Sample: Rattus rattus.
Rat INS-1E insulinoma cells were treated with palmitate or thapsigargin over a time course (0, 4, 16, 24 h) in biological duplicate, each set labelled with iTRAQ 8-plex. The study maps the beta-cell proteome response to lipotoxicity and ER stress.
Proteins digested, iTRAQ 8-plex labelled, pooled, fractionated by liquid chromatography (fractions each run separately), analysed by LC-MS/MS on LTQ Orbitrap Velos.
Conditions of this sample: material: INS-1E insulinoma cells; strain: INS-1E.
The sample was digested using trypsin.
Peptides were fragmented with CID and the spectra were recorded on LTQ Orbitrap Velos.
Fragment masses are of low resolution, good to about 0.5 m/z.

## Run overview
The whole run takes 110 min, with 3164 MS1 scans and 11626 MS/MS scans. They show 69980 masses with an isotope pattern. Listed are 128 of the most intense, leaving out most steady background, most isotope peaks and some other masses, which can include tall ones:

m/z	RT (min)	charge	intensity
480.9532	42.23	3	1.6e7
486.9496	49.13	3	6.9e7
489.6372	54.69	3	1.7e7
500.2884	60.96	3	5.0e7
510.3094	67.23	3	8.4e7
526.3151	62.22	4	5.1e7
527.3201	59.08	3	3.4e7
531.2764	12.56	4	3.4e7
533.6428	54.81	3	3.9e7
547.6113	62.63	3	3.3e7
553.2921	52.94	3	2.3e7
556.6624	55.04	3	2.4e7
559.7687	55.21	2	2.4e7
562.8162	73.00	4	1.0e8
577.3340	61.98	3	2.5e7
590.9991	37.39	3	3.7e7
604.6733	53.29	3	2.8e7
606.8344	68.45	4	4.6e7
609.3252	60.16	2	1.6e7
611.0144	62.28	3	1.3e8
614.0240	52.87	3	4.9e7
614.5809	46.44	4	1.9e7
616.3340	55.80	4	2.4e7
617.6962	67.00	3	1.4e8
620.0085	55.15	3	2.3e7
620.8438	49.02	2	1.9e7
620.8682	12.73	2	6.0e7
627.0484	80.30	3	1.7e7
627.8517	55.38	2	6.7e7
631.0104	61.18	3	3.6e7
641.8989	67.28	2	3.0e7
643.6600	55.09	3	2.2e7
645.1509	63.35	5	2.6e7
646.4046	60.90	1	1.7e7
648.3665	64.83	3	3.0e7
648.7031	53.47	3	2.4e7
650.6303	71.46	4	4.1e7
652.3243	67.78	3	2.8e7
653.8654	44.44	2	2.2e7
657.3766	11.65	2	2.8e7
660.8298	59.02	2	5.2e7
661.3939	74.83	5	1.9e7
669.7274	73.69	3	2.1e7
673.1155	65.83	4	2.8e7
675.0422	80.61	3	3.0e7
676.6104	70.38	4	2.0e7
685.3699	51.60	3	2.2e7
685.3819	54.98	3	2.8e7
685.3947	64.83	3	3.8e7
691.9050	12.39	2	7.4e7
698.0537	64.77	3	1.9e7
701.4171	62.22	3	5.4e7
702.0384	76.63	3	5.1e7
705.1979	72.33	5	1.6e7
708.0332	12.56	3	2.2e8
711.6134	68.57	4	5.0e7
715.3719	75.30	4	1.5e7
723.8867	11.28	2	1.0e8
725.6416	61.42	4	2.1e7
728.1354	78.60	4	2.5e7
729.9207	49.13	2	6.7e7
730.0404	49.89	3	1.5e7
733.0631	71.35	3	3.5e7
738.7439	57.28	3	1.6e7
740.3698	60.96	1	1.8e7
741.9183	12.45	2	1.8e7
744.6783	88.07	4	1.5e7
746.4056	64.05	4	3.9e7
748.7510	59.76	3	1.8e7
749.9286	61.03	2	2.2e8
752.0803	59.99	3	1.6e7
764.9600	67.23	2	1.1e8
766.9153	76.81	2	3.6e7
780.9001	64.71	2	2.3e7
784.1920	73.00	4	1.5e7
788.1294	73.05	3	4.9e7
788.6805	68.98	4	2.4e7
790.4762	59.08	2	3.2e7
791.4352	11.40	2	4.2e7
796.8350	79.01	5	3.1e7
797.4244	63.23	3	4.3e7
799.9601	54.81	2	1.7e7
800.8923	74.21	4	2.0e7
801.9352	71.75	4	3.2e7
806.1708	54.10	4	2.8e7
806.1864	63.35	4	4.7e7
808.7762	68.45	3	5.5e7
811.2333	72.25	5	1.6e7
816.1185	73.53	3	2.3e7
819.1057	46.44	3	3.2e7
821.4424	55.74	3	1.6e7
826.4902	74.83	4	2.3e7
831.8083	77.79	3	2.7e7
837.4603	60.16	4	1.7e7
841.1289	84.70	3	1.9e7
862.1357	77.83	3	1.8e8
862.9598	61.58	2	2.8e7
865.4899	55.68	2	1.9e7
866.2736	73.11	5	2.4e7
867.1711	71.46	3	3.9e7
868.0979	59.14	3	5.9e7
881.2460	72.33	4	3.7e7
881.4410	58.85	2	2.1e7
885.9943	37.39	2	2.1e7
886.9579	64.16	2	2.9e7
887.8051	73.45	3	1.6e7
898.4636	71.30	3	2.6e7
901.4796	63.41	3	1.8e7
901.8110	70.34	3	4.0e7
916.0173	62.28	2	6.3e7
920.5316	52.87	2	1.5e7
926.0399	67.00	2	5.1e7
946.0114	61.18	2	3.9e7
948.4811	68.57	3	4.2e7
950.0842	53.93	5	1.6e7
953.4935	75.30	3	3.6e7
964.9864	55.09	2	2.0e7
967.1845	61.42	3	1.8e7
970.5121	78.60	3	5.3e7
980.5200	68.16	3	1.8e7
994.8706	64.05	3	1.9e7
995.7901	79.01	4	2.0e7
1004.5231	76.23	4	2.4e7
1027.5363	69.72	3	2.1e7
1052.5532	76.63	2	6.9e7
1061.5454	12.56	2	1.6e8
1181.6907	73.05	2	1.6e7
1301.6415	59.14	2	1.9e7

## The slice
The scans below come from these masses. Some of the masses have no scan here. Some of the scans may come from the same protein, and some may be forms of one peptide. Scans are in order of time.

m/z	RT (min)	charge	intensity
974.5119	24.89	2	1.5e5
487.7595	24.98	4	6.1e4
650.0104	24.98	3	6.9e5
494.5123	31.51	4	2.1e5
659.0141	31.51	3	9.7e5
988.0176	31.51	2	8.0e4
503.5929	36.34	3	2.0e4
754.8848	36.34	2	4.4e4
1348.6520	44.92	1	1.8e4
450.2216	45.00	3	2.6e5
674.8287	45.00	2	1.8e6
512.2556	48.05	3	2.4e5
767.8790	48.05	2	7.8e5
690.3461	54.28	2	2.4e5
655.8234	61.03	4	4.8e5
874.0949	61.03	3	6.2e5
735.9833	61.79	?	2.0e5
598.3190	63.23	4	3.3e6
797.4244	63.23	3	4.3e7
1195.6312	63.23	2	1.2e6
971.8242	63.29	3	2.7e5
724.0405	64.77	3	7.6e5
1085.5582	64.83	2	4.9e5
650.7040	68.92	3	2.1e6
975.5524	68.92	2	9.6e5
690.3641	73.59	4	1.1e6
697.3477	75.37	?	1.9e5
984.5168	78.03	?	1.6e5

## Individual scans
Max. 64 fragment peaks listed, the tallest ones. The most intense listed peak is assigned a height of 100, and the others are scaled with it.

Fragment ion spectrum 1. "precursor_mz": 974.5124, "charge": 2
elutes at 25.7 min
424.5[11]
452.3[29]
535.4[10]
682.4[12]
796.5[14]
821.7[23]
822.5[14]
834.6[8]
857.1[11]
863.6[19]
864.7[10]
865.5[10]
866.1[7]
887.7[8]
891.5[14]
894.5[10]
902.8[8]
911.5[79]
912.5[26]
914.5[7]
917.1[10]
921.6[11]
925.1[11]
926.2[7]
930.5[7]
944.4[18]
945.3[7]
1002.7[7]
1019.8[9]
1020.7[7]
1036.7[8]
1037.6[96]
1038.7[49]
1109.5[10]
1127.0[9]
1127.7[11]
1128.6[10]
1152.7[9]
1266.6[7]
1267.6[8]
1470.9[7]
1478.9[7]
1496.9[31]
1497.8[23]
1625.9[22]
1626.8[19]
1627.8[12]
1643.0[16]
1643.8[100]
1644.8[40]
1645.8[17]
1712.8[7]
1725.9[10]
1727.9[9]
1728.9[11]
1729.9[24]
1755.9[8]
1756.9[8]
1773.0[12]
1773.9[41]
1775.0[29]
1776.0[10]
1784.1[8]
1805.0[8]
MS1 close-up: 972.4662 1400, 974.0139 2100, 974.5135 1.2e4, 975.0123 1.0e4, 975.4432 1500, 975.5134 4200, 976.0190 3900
Peak assignments: 821.7 -> y4; 1037.6 -> y6; 1152.7 -> y7; 1266.6 -> y8; 1496.9 -> y10; 452.3 -> b1; 682.4 -> b3; 796.5 -> b4; 911.5 -> b5; 1127.7 -> b7; 1773.9 -> b10; 887.7 -> b10++; 1478.9 -> y10-H2O; 535.4 -> b2-H2O; 894.5 -> b5-NH3; 1109.5 -> b7-H2O; 1755.9 -> b10-H2O; 424.5 -> a1; 822.5 -> y4 isotope; 912.5 -> b5 isotope; 1038.7 -> y6 isotope; 1128.6 -> b7 isotope; 1497.8 -> y10 isotope; 1775.0 -> b10 isotope
Peptide candidates:
- [iTRAQ8plex]-FTENDSEK[iTRAQ8plex]VDR: 99%

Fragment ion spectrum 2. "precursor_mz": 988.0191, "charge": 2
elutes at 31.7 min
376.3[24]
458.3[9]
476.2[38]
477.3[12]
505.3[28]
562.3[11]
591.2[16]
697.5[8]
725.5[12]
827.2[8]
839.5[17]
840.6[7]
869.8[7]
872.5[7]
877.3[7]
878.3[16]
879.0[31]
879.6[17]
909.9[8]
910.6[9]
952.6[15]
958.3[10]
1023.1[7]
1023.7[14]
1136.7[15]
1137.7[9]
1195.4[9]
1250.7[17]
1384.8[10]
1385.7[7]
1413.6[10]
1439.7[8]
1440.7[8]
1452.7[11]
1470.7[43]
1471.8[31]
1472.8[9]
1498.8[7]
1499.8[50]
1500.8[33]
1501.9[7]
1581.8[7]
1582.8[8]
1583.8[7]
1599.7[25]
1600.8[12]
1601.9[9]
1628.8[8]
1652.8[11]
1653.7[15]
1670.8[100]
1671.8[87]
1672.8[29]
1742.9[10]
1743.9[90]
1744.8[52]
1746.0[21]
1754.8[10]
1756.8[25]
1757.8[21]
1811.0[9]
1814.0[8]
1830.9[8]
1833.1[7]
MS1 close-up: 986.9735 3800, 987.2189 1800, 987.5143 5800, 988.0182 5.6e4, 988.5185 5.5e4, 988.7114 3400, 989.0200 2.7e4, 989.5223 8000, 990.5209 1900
Peak assignments: 476.2 -> y4; 591.2 -> y5; 1136.7 -> y7; 1250.7 -> y8; 1470.7 -> y10; 1599.7 -> y11; 376.3 -> b1; 505.3 -> b2; 562.3 -> b3; 725.5 -> b4; 839.5 -> b5; 952.6 -> b6; 1384.8 -> b7; 1499.8 -> b8; 1628.8 -> b9; 1743.9 -> b10; 872.5 -> b10++; 458.3 -> y4-H2O; 1452.7 -> y10-H2O; 1581.8 -> y11-H2O; 1582.8 -> y11-NH3; 697.5 -> a4; 840.6 -> b5 isotope; 1137.7 -> y7 isotope; 1385.7 -> b7 isotope; 1471.8 -> y10 isotope; 1500.8 -> b8 isotope; 1583.8 -> y11-NH3 isotope; 1600.8 -> y11 isotope; 1744.8 -> b10 isotope
Peptide candidates:
- [iTRAQ8plex]-AEGYNLK[iTRAQ8plex]DEDGR: 99%

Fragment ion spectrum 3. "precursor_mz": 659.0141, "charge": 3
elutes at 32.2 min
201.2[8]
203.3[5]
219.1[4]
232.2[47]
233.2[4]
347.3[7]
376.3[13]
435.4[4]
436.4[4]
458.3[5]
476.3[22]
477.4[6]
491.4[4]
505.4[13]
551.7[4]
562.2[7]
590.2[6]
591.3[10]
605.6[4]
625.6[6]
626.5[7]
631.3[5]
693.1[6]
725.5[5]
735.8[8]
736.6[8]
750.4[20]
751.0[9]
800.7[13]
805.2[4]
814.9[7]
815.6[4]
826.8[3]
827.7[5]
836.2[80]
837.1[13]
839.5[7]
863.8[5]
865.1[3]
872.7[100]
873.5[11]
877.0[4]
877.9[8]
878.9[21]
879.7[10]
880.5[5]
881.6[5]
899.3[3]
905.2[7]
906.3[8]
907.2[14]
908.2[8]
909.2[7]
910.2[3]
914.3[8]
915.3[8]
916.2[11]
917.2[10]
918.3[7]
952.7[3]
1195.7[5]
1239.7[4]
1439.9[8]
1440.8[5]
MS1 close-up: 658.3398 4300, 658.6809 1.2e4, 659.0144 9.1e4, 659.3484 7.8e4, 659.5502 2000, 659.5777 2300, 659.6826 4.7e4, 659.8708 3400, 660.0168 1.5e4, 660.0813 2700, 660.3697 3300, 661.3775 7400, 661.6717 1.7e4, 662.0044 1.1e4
Same neutral mass as scan 2, in a different charge state. Shared peaks include scan 2's b1, b2, b4, b5, b6, b10++, y4 and y5.
Peak assignments: 232.2 -> y2; 347.3 -> y3; 476.3 -> y4; 591.3 -> y5; 735.8 -> y10++; 800.7 -> y11++; 376.3 -> b1; 505.4 -> b2; 725.5 -> b4; 839.5 -> b5; 952.7 -> b6; 693.1 -> b7++; 750.4 -> b8++; 814.9 -> b9++; 872.7 -> b10++; 458.3 -> y4-H2O
Peptide candidates:
- [iTRAQ8plex]-AEGYNLK[iTRAQ8plex]DEDGR: 99%

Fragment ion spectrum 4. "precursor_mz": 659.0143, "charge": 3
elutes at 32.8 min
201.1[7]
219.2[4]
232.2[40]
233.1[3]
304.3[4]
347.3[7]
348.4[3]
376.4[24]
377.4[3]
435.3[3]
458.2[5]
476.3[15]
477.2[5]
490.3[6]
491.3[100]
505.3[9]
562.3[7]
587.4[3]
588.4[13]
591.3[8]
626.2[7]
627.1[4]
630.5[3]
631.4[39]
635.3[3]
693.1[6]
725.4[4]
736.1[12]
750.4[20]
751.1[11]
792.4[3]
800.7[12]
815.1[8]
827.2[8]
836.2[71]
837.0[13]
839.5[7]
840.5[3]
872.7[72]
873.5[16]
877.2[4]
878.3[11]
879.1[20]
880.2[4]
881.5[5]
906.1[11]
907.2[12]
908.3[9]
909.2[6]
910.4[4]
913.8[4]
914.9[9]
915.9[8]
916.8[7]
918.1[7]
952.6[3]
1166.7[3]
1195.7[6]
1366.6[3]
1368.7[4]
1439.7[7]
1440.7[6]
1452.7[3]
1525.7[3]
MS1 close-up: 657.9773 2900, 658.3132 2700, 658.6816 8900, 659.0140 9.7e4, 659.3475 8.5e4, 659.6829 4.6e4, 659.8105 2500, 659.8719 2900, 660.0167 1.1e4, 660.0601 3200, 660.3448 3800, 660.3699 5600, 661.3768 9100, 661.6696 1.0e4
The same precursor as scan 3. Recurring here: that scan's b9++, b10++, y2, y3, y4, y5, y10++ and y11++.
Peak assignments: 232.2 -> y2; 347.3 -> y3; 476.3 -> y4; 591.3 -> y5; 736.1 -> y10++; 491.3 -> y10+++; 800.7 -> y11++; 376.4 -> b1; 505.3 -> b2; 562.3 -> b3; 725.4 -> b4; 839.5 -> b5; 952.6 -> b6; 693.1 -> b7++; 750.4 -> b8++; 815.1 -> b9++; 872.7 -> b10++; 458.2 -> y4-H2O; 377.4 -> b1 isotope; 840.5 -> b5 isotope
Peptide candidates:
- [iTRAQ8plex]-AEGYNLK[iTRAQ8plex]DEDGR: 99%

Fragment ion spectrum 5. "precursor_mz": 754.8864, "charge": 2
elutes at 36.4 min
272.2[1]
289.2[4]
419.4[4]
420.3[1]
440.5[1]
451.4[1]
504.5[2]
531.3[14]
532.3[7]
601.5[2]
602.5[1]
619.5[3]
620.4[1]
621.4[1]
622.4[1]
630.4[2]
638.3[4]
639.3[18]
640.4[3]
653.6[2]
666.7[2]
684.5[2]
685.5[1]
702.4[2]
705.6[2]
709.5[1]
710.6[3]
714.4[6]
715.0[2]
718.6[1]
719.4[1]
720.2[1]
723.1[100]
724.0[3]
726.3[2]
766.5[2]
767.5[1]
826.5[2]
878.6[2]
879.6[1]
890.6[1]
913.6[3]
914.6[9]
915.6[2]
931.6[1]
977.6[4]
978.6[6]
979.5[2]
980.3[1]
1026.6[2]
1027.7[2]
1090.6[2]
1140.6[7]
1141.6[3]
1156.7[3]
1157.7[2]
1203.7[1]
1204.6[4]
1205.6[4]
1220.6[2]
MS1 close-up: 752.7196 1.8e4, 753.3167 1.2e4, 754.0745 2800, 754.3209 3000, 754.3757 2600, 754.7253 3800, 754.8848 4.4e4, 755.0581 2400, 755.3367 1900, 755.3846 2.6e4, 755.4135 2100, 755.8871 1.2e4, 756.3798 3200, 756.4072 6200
Peak assignments: 289.2 -> y2; 531.3 -> y4; 977.6 -> y8; 419.4 -> b1; 619.5 -> b3; 978.6 -> b6; 420.3 -> b1 isotope; 620.4 -> b3 isotope; 979.5 -> b6 isotope
Peptide candidates:
- [iTRAQ8plex]-NLSM[Oxidation]PDLENR: 99%

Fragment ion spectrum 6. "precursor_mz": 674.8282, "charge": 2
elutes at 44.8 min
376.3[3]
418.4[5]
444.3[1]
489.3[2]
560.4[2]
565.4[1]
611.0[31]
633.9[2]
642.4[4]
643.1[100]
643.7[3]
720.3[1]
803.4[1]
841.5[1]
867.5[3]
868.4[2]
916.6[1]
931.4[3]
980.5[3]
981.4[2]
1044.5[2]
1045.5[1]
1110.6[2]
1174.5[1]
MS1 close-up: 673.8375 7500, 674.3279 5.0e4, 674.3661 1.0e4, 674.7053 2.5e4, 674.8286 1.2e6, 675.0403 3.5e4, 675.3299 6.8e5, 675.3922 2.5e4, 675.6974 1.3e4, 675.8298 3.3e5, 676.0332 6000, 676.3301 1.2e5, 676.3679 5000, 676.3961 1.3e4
Peak assignments: 931.4 -> y7; 418.4 -> b1; 565.4 -> b2; 841.5 -> b4
Peptide candidates:
- [iTRAQ8plex]-LFM[Oxidation]EM[Oxidation]ADR: 90%

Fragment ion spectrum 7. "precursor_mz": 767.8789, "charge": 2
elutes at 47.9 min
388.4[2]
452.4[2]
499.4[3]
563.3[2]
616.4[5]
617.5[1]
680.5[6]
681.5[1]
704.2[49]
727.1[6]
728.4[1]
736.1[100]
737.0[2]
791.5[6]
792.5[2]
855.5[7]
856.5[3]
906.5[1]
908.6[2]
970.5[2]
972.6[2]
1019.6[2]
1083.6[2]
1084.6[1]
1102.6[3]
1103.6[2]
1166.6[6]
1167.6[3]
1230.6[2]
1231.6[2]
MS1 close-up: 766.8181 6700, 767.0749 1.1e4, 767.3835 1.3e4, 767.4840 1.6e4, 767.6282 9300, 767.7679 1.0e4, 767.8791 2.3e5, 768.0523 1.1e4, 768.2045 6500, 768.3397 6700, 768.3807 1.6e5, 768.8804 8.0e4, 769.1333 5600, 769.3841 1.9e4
Peak assignments: 855.5 -> y6; 1083.6 -> y8; 452.4 -> b1; 680.5 -> b3; 972.6 -> b5; 681.5 -> b3 isotope; 856.5 -> y6 isotope; 1084.6 -> y8 isotope
Peptide candidates:
- [iTRAQ8plex]-M[Oxidation]LDYEM[Oxidation]LQR: 90%

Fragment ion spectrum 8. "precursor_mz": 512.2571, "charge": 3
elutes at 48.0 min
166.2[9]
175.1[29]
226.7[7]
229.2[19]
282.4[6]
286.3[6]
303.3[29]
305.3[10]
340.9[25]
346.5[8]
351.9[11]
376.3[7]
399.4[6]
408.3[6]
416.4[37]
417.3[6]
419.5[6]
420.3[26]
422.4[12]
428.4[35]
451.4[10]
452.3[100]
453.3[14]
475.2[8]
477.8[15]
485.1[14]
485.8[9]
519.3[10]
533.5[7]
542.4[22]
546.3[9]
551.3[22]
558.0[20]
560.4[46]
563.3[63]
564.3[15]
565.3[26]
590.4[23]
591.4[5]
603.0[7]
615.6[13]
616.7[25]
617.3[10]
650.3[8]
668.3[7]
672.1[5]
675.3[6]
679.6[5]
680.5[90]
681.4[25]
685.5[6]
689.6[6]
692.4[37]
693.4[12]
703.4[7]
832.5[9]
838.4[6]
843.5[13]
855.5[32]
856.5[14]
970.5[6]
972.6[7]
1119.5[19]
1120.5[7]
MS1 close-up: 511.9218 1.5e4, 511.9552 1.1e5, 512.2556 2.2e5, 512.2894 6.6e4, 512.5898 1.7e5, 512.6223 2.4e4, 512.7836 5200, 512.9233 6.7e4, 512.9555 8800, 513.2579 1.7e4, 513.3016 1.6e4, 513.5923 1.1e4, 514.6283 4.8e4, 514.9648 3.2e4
The same neutral mass as scan 7, in a different charge state and at about the same time. Recurring here: scan 7's b1, b3, b5 and y6.
Peak assignments: 175.1 -> y1; 303.3 -> y2; 416.4 -> y3; 563.3 -> y4; 282.4 -> y4++; 692.4 -> y5; 346.5 -> y5++; 855.5 -> y6; 428.4 -> y6++; 970.5 -> y7; 542.4 -> y8++; 452.3 -> b1; 226.7 -> b1++; 565.3 -> b2; 680.5 -> b3; 340.9 -> b3++; 843.5 -> b4; 422.4 -> b4++; 972.6 -> b5; 1119.5 -> b6; 560.4 -> b6++; 616.7 -> b7++; 286.3 -> y2-NH3; 399.4 -> y3-NH3; 546.3 -> y4-NH3; 675.3 -> y5-NH3; 838.4 -> y6-NH3; 533.5 -> y8-H2O++; 551.3 -> b6-H2O++; 417.3 -> y3 isotope; 453.3 -> b1 isotope; 564.3 -> y4 isotope; 681.4 -> b3 isotope; 693.4 -> y5 isotope; 856.5 -> y6 isotope; 1120.5 -> b6 isotope
Peptide candidates:
- [iTRAQ8plex]-M[Oxidation]LDYEM[Oxidation]LQR: 99%

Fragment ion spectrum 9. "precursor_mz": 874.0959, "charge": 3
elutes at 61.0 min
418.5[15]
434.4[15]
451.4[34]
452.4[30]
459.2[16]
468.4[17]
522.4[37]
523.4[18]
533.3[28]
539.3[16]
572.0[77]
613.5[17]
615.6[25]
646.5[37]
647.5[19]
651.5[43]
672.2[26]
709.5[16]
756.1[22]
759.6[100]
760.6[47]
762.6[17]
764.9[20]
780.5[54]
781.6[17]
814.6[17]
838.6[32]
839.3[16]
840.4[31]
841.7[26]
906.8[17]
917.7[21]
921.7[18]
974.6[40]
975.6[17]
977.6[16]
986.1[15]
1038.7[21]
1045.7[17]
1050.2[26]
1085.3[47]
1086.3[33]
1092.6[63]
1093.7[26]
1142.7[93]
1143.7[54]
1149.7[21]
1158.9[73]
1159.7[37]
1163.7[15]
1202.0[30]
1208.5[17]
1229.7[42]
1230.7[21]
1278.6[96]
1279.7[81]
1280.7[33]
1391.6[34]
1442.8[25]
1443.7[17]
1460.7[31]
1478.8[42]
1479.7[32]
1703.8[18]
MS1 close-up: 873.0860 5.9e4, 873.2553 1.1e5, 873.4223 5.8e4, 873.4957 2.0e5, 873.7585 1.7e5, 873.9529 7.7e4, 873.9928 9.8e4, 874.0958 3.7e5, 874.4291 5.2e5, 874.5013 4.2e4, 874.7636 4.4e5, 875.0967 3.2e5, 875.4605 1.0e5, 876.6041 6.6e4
Peak assignments: 451.4 -> y1; 522.4 -> y2; 651.5 -> y3; 780.5 -> y4; 917.7 -> y5; 974.6 -> y6; 1045.7 -> y7; 1142.7 -> y8; 572.0 -> y8++; 1229.7 -> y9; 615.6 -> y9++; 672.2 -> y10++; 764.9 -> y12++; 1085.3 -> y17++; 539.3 -> b2; 814.6 -> b4; 977.6 -> b5; 1092.6 -> b6; 1163.7 -> b7; 1278.6 -> b8; 1391.6 -> b9; 1478.8 -> b10; 1703.8 -> b13; 1050.2 -> b16++; 434.4 -> y1-NH3; 756.1 -> y12-H2O++; 781.6 -> y4 isotope; 975.6 -> y6 isotope; 1093.7 -> b6 isotope; 1143.7 -> y8 isotope; 1230.7 -> y9 isotope; 1279.7 -> b8 isotope; 1479.7 -> b10 isotope
Peptide candidates:
- [iTRAQ8plex]-FSGW[Dioxidation]YDADLSPAGHEEAK[iTRAQ8plex]: 85%

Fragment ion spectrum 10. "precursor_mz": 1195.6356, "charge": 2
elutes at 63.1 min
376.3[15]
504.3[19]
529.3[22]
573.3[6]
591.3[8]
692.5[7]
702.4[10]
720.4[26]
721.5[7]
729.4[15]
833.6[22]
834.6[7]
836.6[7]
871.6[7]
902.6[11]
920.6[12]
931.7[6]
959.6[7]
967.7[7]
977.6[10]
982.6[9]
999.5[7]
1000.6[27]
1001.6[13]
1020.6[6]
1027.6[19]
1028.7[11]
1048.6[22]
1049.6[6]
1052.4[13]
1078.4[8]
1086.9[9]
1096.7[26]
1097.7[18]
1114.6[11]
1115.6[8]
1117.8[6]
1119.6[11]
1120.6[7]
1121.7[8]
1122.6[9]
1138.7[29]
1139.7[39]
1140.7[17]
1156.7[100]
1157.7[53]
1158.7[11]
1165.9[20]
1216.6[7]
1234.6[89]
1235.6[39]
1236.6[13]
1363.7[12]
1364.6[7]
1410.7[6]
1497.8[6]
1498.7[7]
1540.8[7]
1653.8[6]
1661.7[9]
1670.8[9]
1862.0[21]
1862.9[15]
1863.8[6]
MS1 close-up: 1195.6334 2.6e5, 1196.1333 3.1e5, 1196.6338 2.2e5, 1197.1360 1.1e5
Peak assignments: 529.3 -> y4; 729.4 -> y6; 1027.6 -> y9; 1156.7 -> y10; 1670.8 -> y16; 376.3 -> b1; 504.3 -> b2; 591.3 -> b3; 720.4 -> b4; 833.6 -> b5; 920.6 -> b6; 977.6 -> b7; 1048.6 -> b8; 1119.6 -> b9; 1234.6 -> b10; 1363.7 -> b11; 1661.7 -> b14; 1862.0 -> b16; 931.7 -> b16++; 1138.7 -> y10-H2O; 1139.7 -> y10-NH3; 1540.8 -> y15-NH3; 573.3 -> b3-H2O; 702.4 -> b4-H2O; 902.6 -> b6-H2O; 959.6 -> b7-H2O; 1216.6 -> b10-H2O; 692.5 -> a4; 1020.6 -> a8; 721.5 -> b4 isotope; 834.6 -> b5 isotope; 1028.7 -> y9 isotope; 1049.6 -> b8 isotope; 1120.6 -> b9 isotope; 1140.7 -> y10-NH3 isotope; 1157.7 -> y10 isotope; 1235.6 -> b10 isotope; 1364.6 -> b11 isotope; 1862.9 -> b16 isotope
Peptide candidates:
- [iTRAQ8plex]-AQSELSGAADEAARAEIQIR: 99%

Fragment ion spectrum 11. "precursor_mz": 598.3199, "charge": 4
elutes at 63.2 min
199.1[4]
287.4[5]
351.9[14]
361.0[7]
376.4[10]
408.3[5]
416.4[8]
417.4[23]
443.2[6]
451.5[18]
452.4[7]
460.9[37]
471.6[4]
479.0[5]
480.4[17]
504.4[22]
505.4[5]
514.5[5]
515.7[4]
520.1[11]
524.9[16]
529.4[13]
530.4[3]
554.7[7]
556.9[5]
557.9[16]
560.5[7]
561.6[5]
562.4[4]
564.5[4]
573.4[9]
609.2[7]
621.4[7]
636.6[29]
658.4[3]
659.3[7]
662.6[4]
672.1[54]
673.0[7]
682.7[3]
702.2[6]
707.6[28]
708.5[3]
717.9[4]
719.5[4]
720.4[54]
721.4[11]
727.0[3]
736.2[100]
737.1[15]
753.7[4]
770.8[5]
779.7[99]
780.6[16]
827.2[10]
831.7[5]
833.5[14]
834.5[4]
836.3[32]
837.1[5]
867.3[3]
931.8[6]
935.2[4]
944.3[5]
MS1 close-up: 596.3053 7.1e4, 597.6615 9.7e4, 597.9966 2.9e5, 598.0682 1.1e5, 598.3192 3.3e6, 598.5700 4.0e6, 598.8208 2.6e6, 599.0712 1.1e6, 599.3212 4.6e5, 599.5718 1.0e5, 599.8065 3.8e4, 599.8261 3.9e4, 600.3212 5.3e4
The same neutral mass as scan 10, at another charge and at about the same time. Shared peaks include scan 10's b1, b2, b4, b5 and y4.
Peak assignments: 416.4 -> y3; 529.4 -> y4; 658.4 -> y5; 636.6 -> y11++; 672.1 -> y12++; 707.6 -> y13++; 736.2 -> y14++; 779.7 -> y15++; 520.1 -> y15+++; 836.3 -> y16++; 557.9 -> y16+++; 376.4 -> b1; 504.4 -> b2; 720.4 -> b4; 833.5 -> b5; 417.4 -> b5++; 460.9 -> b6++; 524.9 -> b8++; 717.9 -> b12++; 827.2 -> y16-H2O++; 573.4 -> b3-H2O; 505.4 -> b2 isotope; 530.4 -> y4 isotope; 721.4 -> b4 isotope; 834.5 -> b5 isotope
Peptide candidates:
- [iTRAQ8plex]-AQSELSGAADEAARAEIQIR: 99%

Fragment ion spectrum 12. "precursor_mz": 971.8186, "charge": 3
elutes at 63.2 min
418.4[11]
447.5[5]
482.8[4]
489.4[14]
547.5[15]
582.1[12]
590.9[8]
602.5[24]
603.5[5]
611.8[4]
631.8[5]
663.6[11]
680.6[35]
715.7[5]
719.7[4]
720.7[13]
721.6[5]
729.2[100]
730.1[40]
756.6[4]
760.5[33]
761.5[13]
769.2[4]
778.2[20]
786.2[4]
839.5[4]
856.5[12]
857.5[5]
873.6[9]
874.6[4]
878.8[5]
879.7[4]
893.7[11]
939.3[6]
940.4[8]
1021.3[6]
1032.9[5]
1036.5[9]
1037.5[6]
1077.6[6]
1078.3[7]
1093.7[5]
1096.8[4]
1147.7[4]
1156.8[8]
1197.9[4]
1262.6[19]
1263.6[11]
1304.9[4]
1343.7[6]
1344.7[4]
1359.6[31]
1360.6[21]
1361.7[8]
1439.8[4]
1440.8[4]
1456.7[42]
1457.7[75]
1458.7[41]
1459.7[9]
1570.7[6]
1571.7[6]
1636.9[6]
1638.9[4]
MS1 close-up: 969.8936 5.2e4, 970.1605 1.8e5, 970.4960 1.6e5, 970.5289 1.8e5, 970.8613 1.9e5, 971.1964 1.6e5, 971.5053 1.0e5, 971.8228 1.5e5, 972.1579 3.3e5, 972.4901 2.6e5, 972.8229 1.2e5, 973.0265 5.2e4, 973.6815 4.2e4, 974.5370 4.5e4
Peak assignments: 760.5 -> y6; 873.6 -> y7; 1036.5 -> y8; 1262.6 -> y10; 1359.6 -> y11; 680.6 -> y11++; 1456.7 -> y12; 1570.7 -> y13; 786.2 -> y13++; 1156.8 -> y20++; 418.4 -> b1; 489.4 -> b2; 602.5 -> b3; 756.6 -> b5; 893.7 -> b6; 447.5 -> b6++; 1093.7 -> b8; 547.5 -> b8++; 590.9 -> b9++; 1343.7 -> b10; 1457.7 -> b11; 778.2 -> b12++; 1021.3 -> b16++; 1077.6 -> b17++; 856.5 -> y7-NH3; 582.1 -> b9-H2O++; 1440.8 -> b11-NH3; 663.6 -> y5 or b10-H2O++; 729.2 -> y12++ or b11++; 603.5 -> b3 isotope; 761.5 -> y6 isotope; 857.5 -> y7-NH3 isotope; 874.6 -> y7 isotope; 1037.5 -> y8 isotope; 1263.6 -> y10 isotope; 1344.7 -> b10 isotope; 1360.6 -> y11 isotope; 1458.7 -> b11 isotope; 1571.7 -> y13 isotope
Peptide candidates:
- [iTRAQ8plex]-LALPGHAESYNPPPEYLPTEEER: 99%

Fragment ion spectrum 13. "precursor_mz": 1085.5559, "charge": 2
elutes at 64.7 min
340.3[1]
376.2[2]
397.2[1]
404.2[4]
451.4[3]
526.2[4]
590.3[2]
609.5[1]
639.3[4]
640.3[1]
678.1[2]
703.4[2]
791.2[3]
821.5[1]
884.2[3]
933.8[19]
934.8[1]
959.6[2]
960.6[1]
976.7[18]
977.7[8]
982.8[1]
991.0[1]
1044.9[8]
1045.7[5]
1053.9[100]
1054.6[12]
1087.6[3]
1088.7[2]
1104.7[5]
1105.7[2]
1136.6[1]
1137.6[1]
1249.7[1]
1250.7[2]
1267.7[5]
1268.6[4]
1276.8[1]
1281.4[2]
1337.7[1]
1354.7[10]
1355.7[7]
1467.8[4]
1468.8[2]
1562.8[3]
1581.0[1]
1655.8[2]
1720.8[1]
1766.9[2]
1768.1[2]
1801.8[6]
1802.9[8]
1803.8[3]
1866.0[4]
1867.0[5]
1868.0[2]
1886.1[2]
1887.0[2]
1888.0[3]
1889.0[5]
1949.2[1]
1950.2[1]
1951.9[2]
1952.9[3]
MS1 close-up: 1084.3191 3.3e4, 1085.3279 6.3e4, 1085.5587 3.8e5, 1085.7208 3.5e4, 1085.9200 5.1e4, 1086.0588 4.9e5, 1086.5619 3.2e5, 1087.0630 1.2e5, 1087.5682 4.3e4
Peak assignments: 451.4 -> y1; 609.5 -> y3; 976.7 -> y6; 1104.7 -> y7; 1267.7 -> y8; 1354.7 -> y9; 678.1 -> y9++; 1467.8 -> y10; 791.2 -> y11++; 1766.9 -> y13; 884.2 -> y13++; 1866.0 -> y14; 933.8 -> y14++; 404.2 -> b3; 590.3 -> b5; 703.4 -> b6; 959.6 -> y6-NH3; 1087.6 -> y7-NH3; 1249.7 -> y8-H2O; 1562.8 -> y11-H2O; 376.2 -> a3; 960.6 -> y6-NH3 isotope; 977.7 -> y6 isotope; 1088.7 -> y7-NH3 isotope; 1105.7 -> y7 isotope; 1268.6 -> y8 isotope; 1355.7 -> y9 isotope; 1468.8 -> y10 isotope; 1768.1 -> y13 isotope; 1867.0 -> y14 isotope
Peptide candidates:
- [Acetyl]-M[Oxidation]DVGELLSYQPNRGTK[iTRAQ8plex]: 99%

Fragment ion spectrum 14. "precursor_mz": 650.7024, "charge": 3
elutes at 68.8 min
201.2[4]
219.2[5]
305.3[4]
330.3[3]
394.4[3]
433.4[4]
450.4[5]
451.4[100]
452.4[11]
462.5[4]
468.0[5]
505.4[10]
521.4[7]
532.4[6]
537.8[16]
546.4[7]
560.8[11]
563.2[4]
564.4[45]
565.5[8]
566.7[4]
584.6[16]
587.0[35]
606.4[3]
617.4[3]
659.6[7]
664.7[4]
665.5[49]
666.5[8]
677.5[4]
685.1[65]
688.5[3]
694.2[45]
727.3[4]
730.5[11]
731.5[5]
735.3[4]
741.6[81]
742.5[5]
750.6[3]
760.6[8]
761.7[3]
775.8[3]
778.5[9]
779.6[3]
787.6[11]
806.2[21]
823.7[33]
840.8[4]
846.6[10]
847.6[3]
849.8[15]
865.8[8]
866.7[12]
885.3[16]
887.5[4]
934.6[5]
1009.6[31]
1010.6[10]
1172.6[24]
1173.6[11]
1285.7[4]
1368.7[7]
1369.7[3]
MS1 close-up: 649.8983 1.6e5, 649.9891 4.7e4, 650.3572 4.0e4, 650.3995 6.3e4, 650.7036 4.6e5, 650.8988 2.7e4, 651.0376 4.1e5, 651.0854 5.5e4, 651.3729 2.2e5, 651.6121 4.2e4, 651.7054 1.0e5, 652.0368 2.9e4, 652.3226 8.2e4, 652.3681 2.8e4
Peak assignments: 451.4 -> y1; 564.4 -> y2; 665.5 -> y3; 778.5 -> y4; 521.4 -> b2; 846.6 -> b5; 1009.6 -> b6; 505.4 -> b6++; 1172.6 -> b7; 587.0 -> b7++; 1285.7 -> b8; 694.2 -> b9++; 750.6 -> b10++; 433.4 -> y1-H2O; 546.4 -> y2-H2O; 760.6 -> y4-H2O; 1368.7 -> b9-H2O; 685.1 -> b9-H2O++; 741.6 -> b10-H2O++; 606.4 -> a3; 452.4 -> y1 isotope; 565.5 -> y2 isotope; 666.5 -> y3 isotope; 779.6 -> y4 isotope; 847.6 -> b5 isotope; 1010.6 -> b6 isotope; 1173.6 -> b7 isotope; 1369.7 -> b9-H2O isotope
Peptide candidates:
- [iTRAQ8plex]-SELPDYYLTIK[iTRAQ8plex]: 99%

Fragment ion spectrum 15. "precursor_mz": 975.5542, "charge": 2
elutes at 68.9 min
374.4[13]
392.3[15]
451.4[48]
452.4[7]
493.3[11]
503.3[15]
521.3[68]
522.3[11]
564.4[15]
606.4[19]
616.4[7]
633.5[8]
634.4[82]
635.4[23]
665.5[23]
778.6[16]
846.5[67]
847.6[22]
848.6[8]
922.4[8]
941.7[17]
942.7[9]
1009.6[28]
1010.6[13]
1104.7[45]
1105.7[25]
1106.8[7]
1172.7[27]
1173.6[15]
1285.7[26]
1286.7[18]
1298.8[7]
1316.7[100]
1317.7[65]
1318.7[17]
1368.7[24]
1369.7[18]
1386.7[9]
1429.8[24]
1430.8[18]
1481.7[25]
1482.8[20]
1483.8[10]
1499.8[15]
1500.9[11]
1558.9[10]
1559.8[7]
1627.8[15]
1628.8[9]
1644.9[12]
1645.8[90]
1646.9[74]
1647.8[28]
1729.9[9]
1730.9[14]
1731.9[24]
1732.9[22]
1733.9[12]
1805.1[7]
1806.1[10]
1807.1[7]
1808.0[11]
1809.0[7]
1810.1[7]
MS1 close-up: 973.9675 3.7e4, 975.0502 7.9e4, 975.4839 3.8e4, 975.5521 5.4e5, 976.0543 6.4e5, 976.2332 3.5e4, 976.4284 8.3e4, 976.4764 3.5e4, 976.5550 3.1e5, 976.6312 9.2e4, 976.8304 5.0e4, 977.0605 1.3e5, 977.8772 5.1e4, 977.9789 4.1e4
Same neutral mass as scan 14, in a different charge state and at about the same time. Recurring here: scan 14's b5, b6, b7, b8, y1, y2, y3 and y4.
Peak assignments: 451.4 -> y1; 564.4 -> y2; 665.5 -> y3; 778.6 -> y4; 941.7 -> y5; 1104.7 -> y6; 1316.7 -> y8; 1429.8 -> y9; 1558.9 -> y10; 392.3 -> b1; 521.3 -> b2; 634.4 -> b3; 846.5 -> b5; 1009.6 -> b6; 1172.7 -> b7; 1285.7 -> b8; 1386.7 -> b9; 1499.8 -> b10; 1298.8 -> y8-H2O; 503.3 -> b2-H2O; 616.4 -> b3-H2O; 493.3 -> a2; 606.4 -> a3; 452.4 -> y1 isotope; 522.3 -> b2 isotope; 635.4 -> b3 isotope; 847.6 -> b5 isotope; 942.7 -> y5 isotope; 1010.6 -> b6 isotope; 1105.7 -> y6 isotope; 1173.6 -> b7 isotope; 1286.7 -> b8 isotope; 1317.7 -> y8 isotope; 1430.8 -> y9 isotope; 1500.9 -> b10 isotope; 1559.8 -> y10 isotope
Peptide candidates:
- [iTRAQ8plex]-SELPDYYLTIK[iTRAQ8plex]: 99%

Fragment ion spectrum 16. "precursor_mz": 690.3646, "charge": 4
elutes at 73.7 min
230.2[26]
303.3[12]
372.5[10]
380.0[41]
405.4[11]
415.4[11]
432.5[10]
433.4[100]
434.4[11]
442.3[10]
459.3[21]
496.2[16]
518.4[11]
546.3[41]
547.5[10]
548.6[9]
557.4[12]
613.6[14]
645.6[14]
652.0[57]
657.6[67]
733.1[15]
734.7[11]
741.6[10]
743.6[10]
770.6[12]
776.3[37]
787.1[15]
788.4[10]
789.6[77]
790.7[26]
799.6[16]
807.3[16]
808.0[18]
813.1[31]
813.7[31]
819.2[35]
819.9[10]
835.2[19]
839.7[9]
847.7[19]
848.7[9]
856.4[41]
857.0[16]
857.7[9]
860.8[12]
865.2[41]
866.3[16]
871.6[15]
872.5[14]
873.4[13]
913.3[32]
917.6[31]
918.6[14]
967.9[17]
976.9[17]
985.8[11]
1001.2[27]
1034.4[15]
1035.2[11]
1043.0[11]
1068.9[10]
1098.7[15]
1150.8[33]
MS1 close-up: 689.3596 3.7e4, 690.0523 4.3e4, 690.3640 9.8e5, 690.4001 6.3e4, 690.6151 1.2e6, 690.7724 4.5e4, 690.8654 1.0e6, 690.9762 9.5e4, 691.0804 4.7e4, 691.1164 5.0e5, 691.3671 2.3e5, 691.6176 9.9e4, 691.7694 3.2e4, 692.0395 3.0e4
Peak assignments: 303.3 -> y2; 459.3 -> y3; 230.2 -> y3++; 380.0 -> y6++; 743.6 -> y12++; 808.0 -> y13++; 865.2 -> y14++; 985.8 -> y16++; 1043.0 -> y17++; 776.3 -> y19+++; 433.4 -> b1; 546.3 -> b2; 789.6 -> b4; 917.6 -> b5; 1001.2 -> b14++; 1150.8 -> b17++; 442.3 -> y3-NH3; 405.4 -> a1; 518.4 -> a2; 657.6 -> y16+++ or b3-NH3; 434.4 -> b1 isotope; 547.5 -> b2 isotope; 790.7 -> b4 isotope; 918.6 -> b5 isotope
Peptide candidates:
- [iTRAQ8plex]-QIQDQLNELEERAEALDRQR: 99%

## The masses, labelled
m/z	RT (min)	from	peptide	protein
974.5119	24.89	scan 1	[iTRAQ8plex]-FTENDSEK[iTRAQ8plex]VDR	Ctnnbl1
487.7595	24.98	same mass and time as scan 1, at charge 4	[iTRAQ8plex]-FTENDSEK[iTRAQ8plex]VDR	Ctnnbl1
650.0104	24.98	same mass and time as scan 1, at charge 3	[iTRAQ8plex]-FTENDSEK[iTRAQ8plex]VDR	Ctnnbl1
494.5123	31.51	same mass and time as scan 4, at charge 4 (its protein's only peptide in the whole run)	[iTRAQ8plex]-AEGYNLK[iTRAQ8plex]DEDGR	Ppp2r2d (rests on one peptide)
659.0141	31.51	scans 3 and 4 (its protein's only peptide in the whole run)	[iTRAQ8plex]-AEGYNLK[iTRAQ8plex]DEDGR	Ppp2r2d (rests on one peptide)
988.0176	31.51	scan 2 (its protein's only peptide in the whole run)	[iTRAQ8plex]-AEGYNLK[iTRAQ8plex]DEDGR	Ppp2r2d (rests on one peptide)
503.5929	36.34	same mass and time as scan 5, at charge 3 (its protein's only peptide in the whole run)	[iTRAQ8plex]-NLSM[Oxidation]PDLENR	Sntb2 (rests on one peptide)
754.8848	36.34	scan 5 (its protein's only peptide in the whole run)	[iTRAQ8plex]-NLSM[Oxidation]PDLENR	Sntb2 (rests on one peptide)
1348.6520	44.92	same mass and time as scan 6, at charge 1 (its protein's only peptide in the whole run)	[iTRAQ8plex]-LFM[Oxidation]EM[Oxidation]ADR	Naga (rests on one peptide)
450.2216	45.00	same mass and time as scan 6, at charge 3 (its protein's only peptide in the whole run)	[iTRAQ8plex]-LFM[Oxidation]EM[Oxidation]ADR	Naga (rests on one peptide)
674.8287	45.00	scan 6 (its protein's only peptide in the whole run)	[iTRAQ8plex]-LFM[Oxidation]EM[Oxidation]ADR	Naga (rests on one peptide)
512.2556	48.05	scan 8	[iTRAQ8plex]-M[Oxidation]LDYEM[Oxidation]LQR	Clip2
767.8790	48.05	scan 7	[iTRAQ8plex]-M[Oxidation]LDYEM[Oxidation]LQR	Clip2
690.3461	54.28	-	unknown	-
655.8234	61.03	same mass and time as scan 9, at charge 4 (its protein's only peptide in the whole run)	[iTRAQ8plex]-FSGW[Dioxidation]YDADLSPAGHEEAK[iTRAQ8plex]	Pgam1 (rests on one peptide)
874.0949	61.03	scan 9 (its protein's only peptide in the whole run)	[iTRAQ8plex]-FSGW[Dioxidation]YDADLSPAGHEEAK[iTRAQ8plex]	Pgam1 (rests on one peptide)
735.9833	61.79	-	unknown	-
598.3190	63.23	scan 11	[iTRAQ8plex]-AQSELSGAADEAARAEIQIR	Atp5f1d
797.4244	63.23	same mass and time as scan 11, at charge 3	[iTRAQ8plex]-AQSELSGAADEAARAEIQIR	Atp5f1d
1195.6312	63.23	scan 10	[iTRAQ8plex]-AQSELSGAADEAARAEIQIR	Atp5f1d
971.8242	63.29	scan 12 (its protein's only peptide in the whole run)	[iTRAQ8plex]-LALPGHAESYNPPPEYLPTEEER	Bop1 (rests on one peptide)
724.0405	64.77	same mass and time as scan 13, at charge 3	[Acetyl]-M[Oxidation]DVGELLSYQPNRGTK[iTRAQ8plex]	Ctnnbl1
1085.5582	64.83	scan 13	[Acetyl]-M[Oxidation]DVGELLSYQPNRGTK[iTRAQ8plex]	Ctnnbl1
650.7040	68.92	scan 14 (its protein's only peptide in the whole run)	[iTRAQ8plex]-SELPDYYLTIK[iTRAQ8plex]	Pbrm1 (rests on one peptide)
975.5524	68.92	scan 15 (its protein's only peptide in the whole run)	[iTRAQ8plex]-SELPDYYLTIK[iTRAQ8plex]	Pbrm1 (rests on one peptide)
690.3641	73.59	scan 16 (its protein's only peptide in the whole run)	[iTRAQ8plex]-QIQDQLNELEERAEALDRQR	Rtf1 (rests on one peptide)
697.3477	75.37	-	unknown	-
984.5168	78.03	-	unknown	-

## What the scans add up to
- Scans 1 and 13: 2 peptides of Beta-catenin-like protein 1 (Ctnnbl1, Q4V8K2, Rattus norvegicus). These scans cover residues 1-16 and 430-440 of its 563 residues.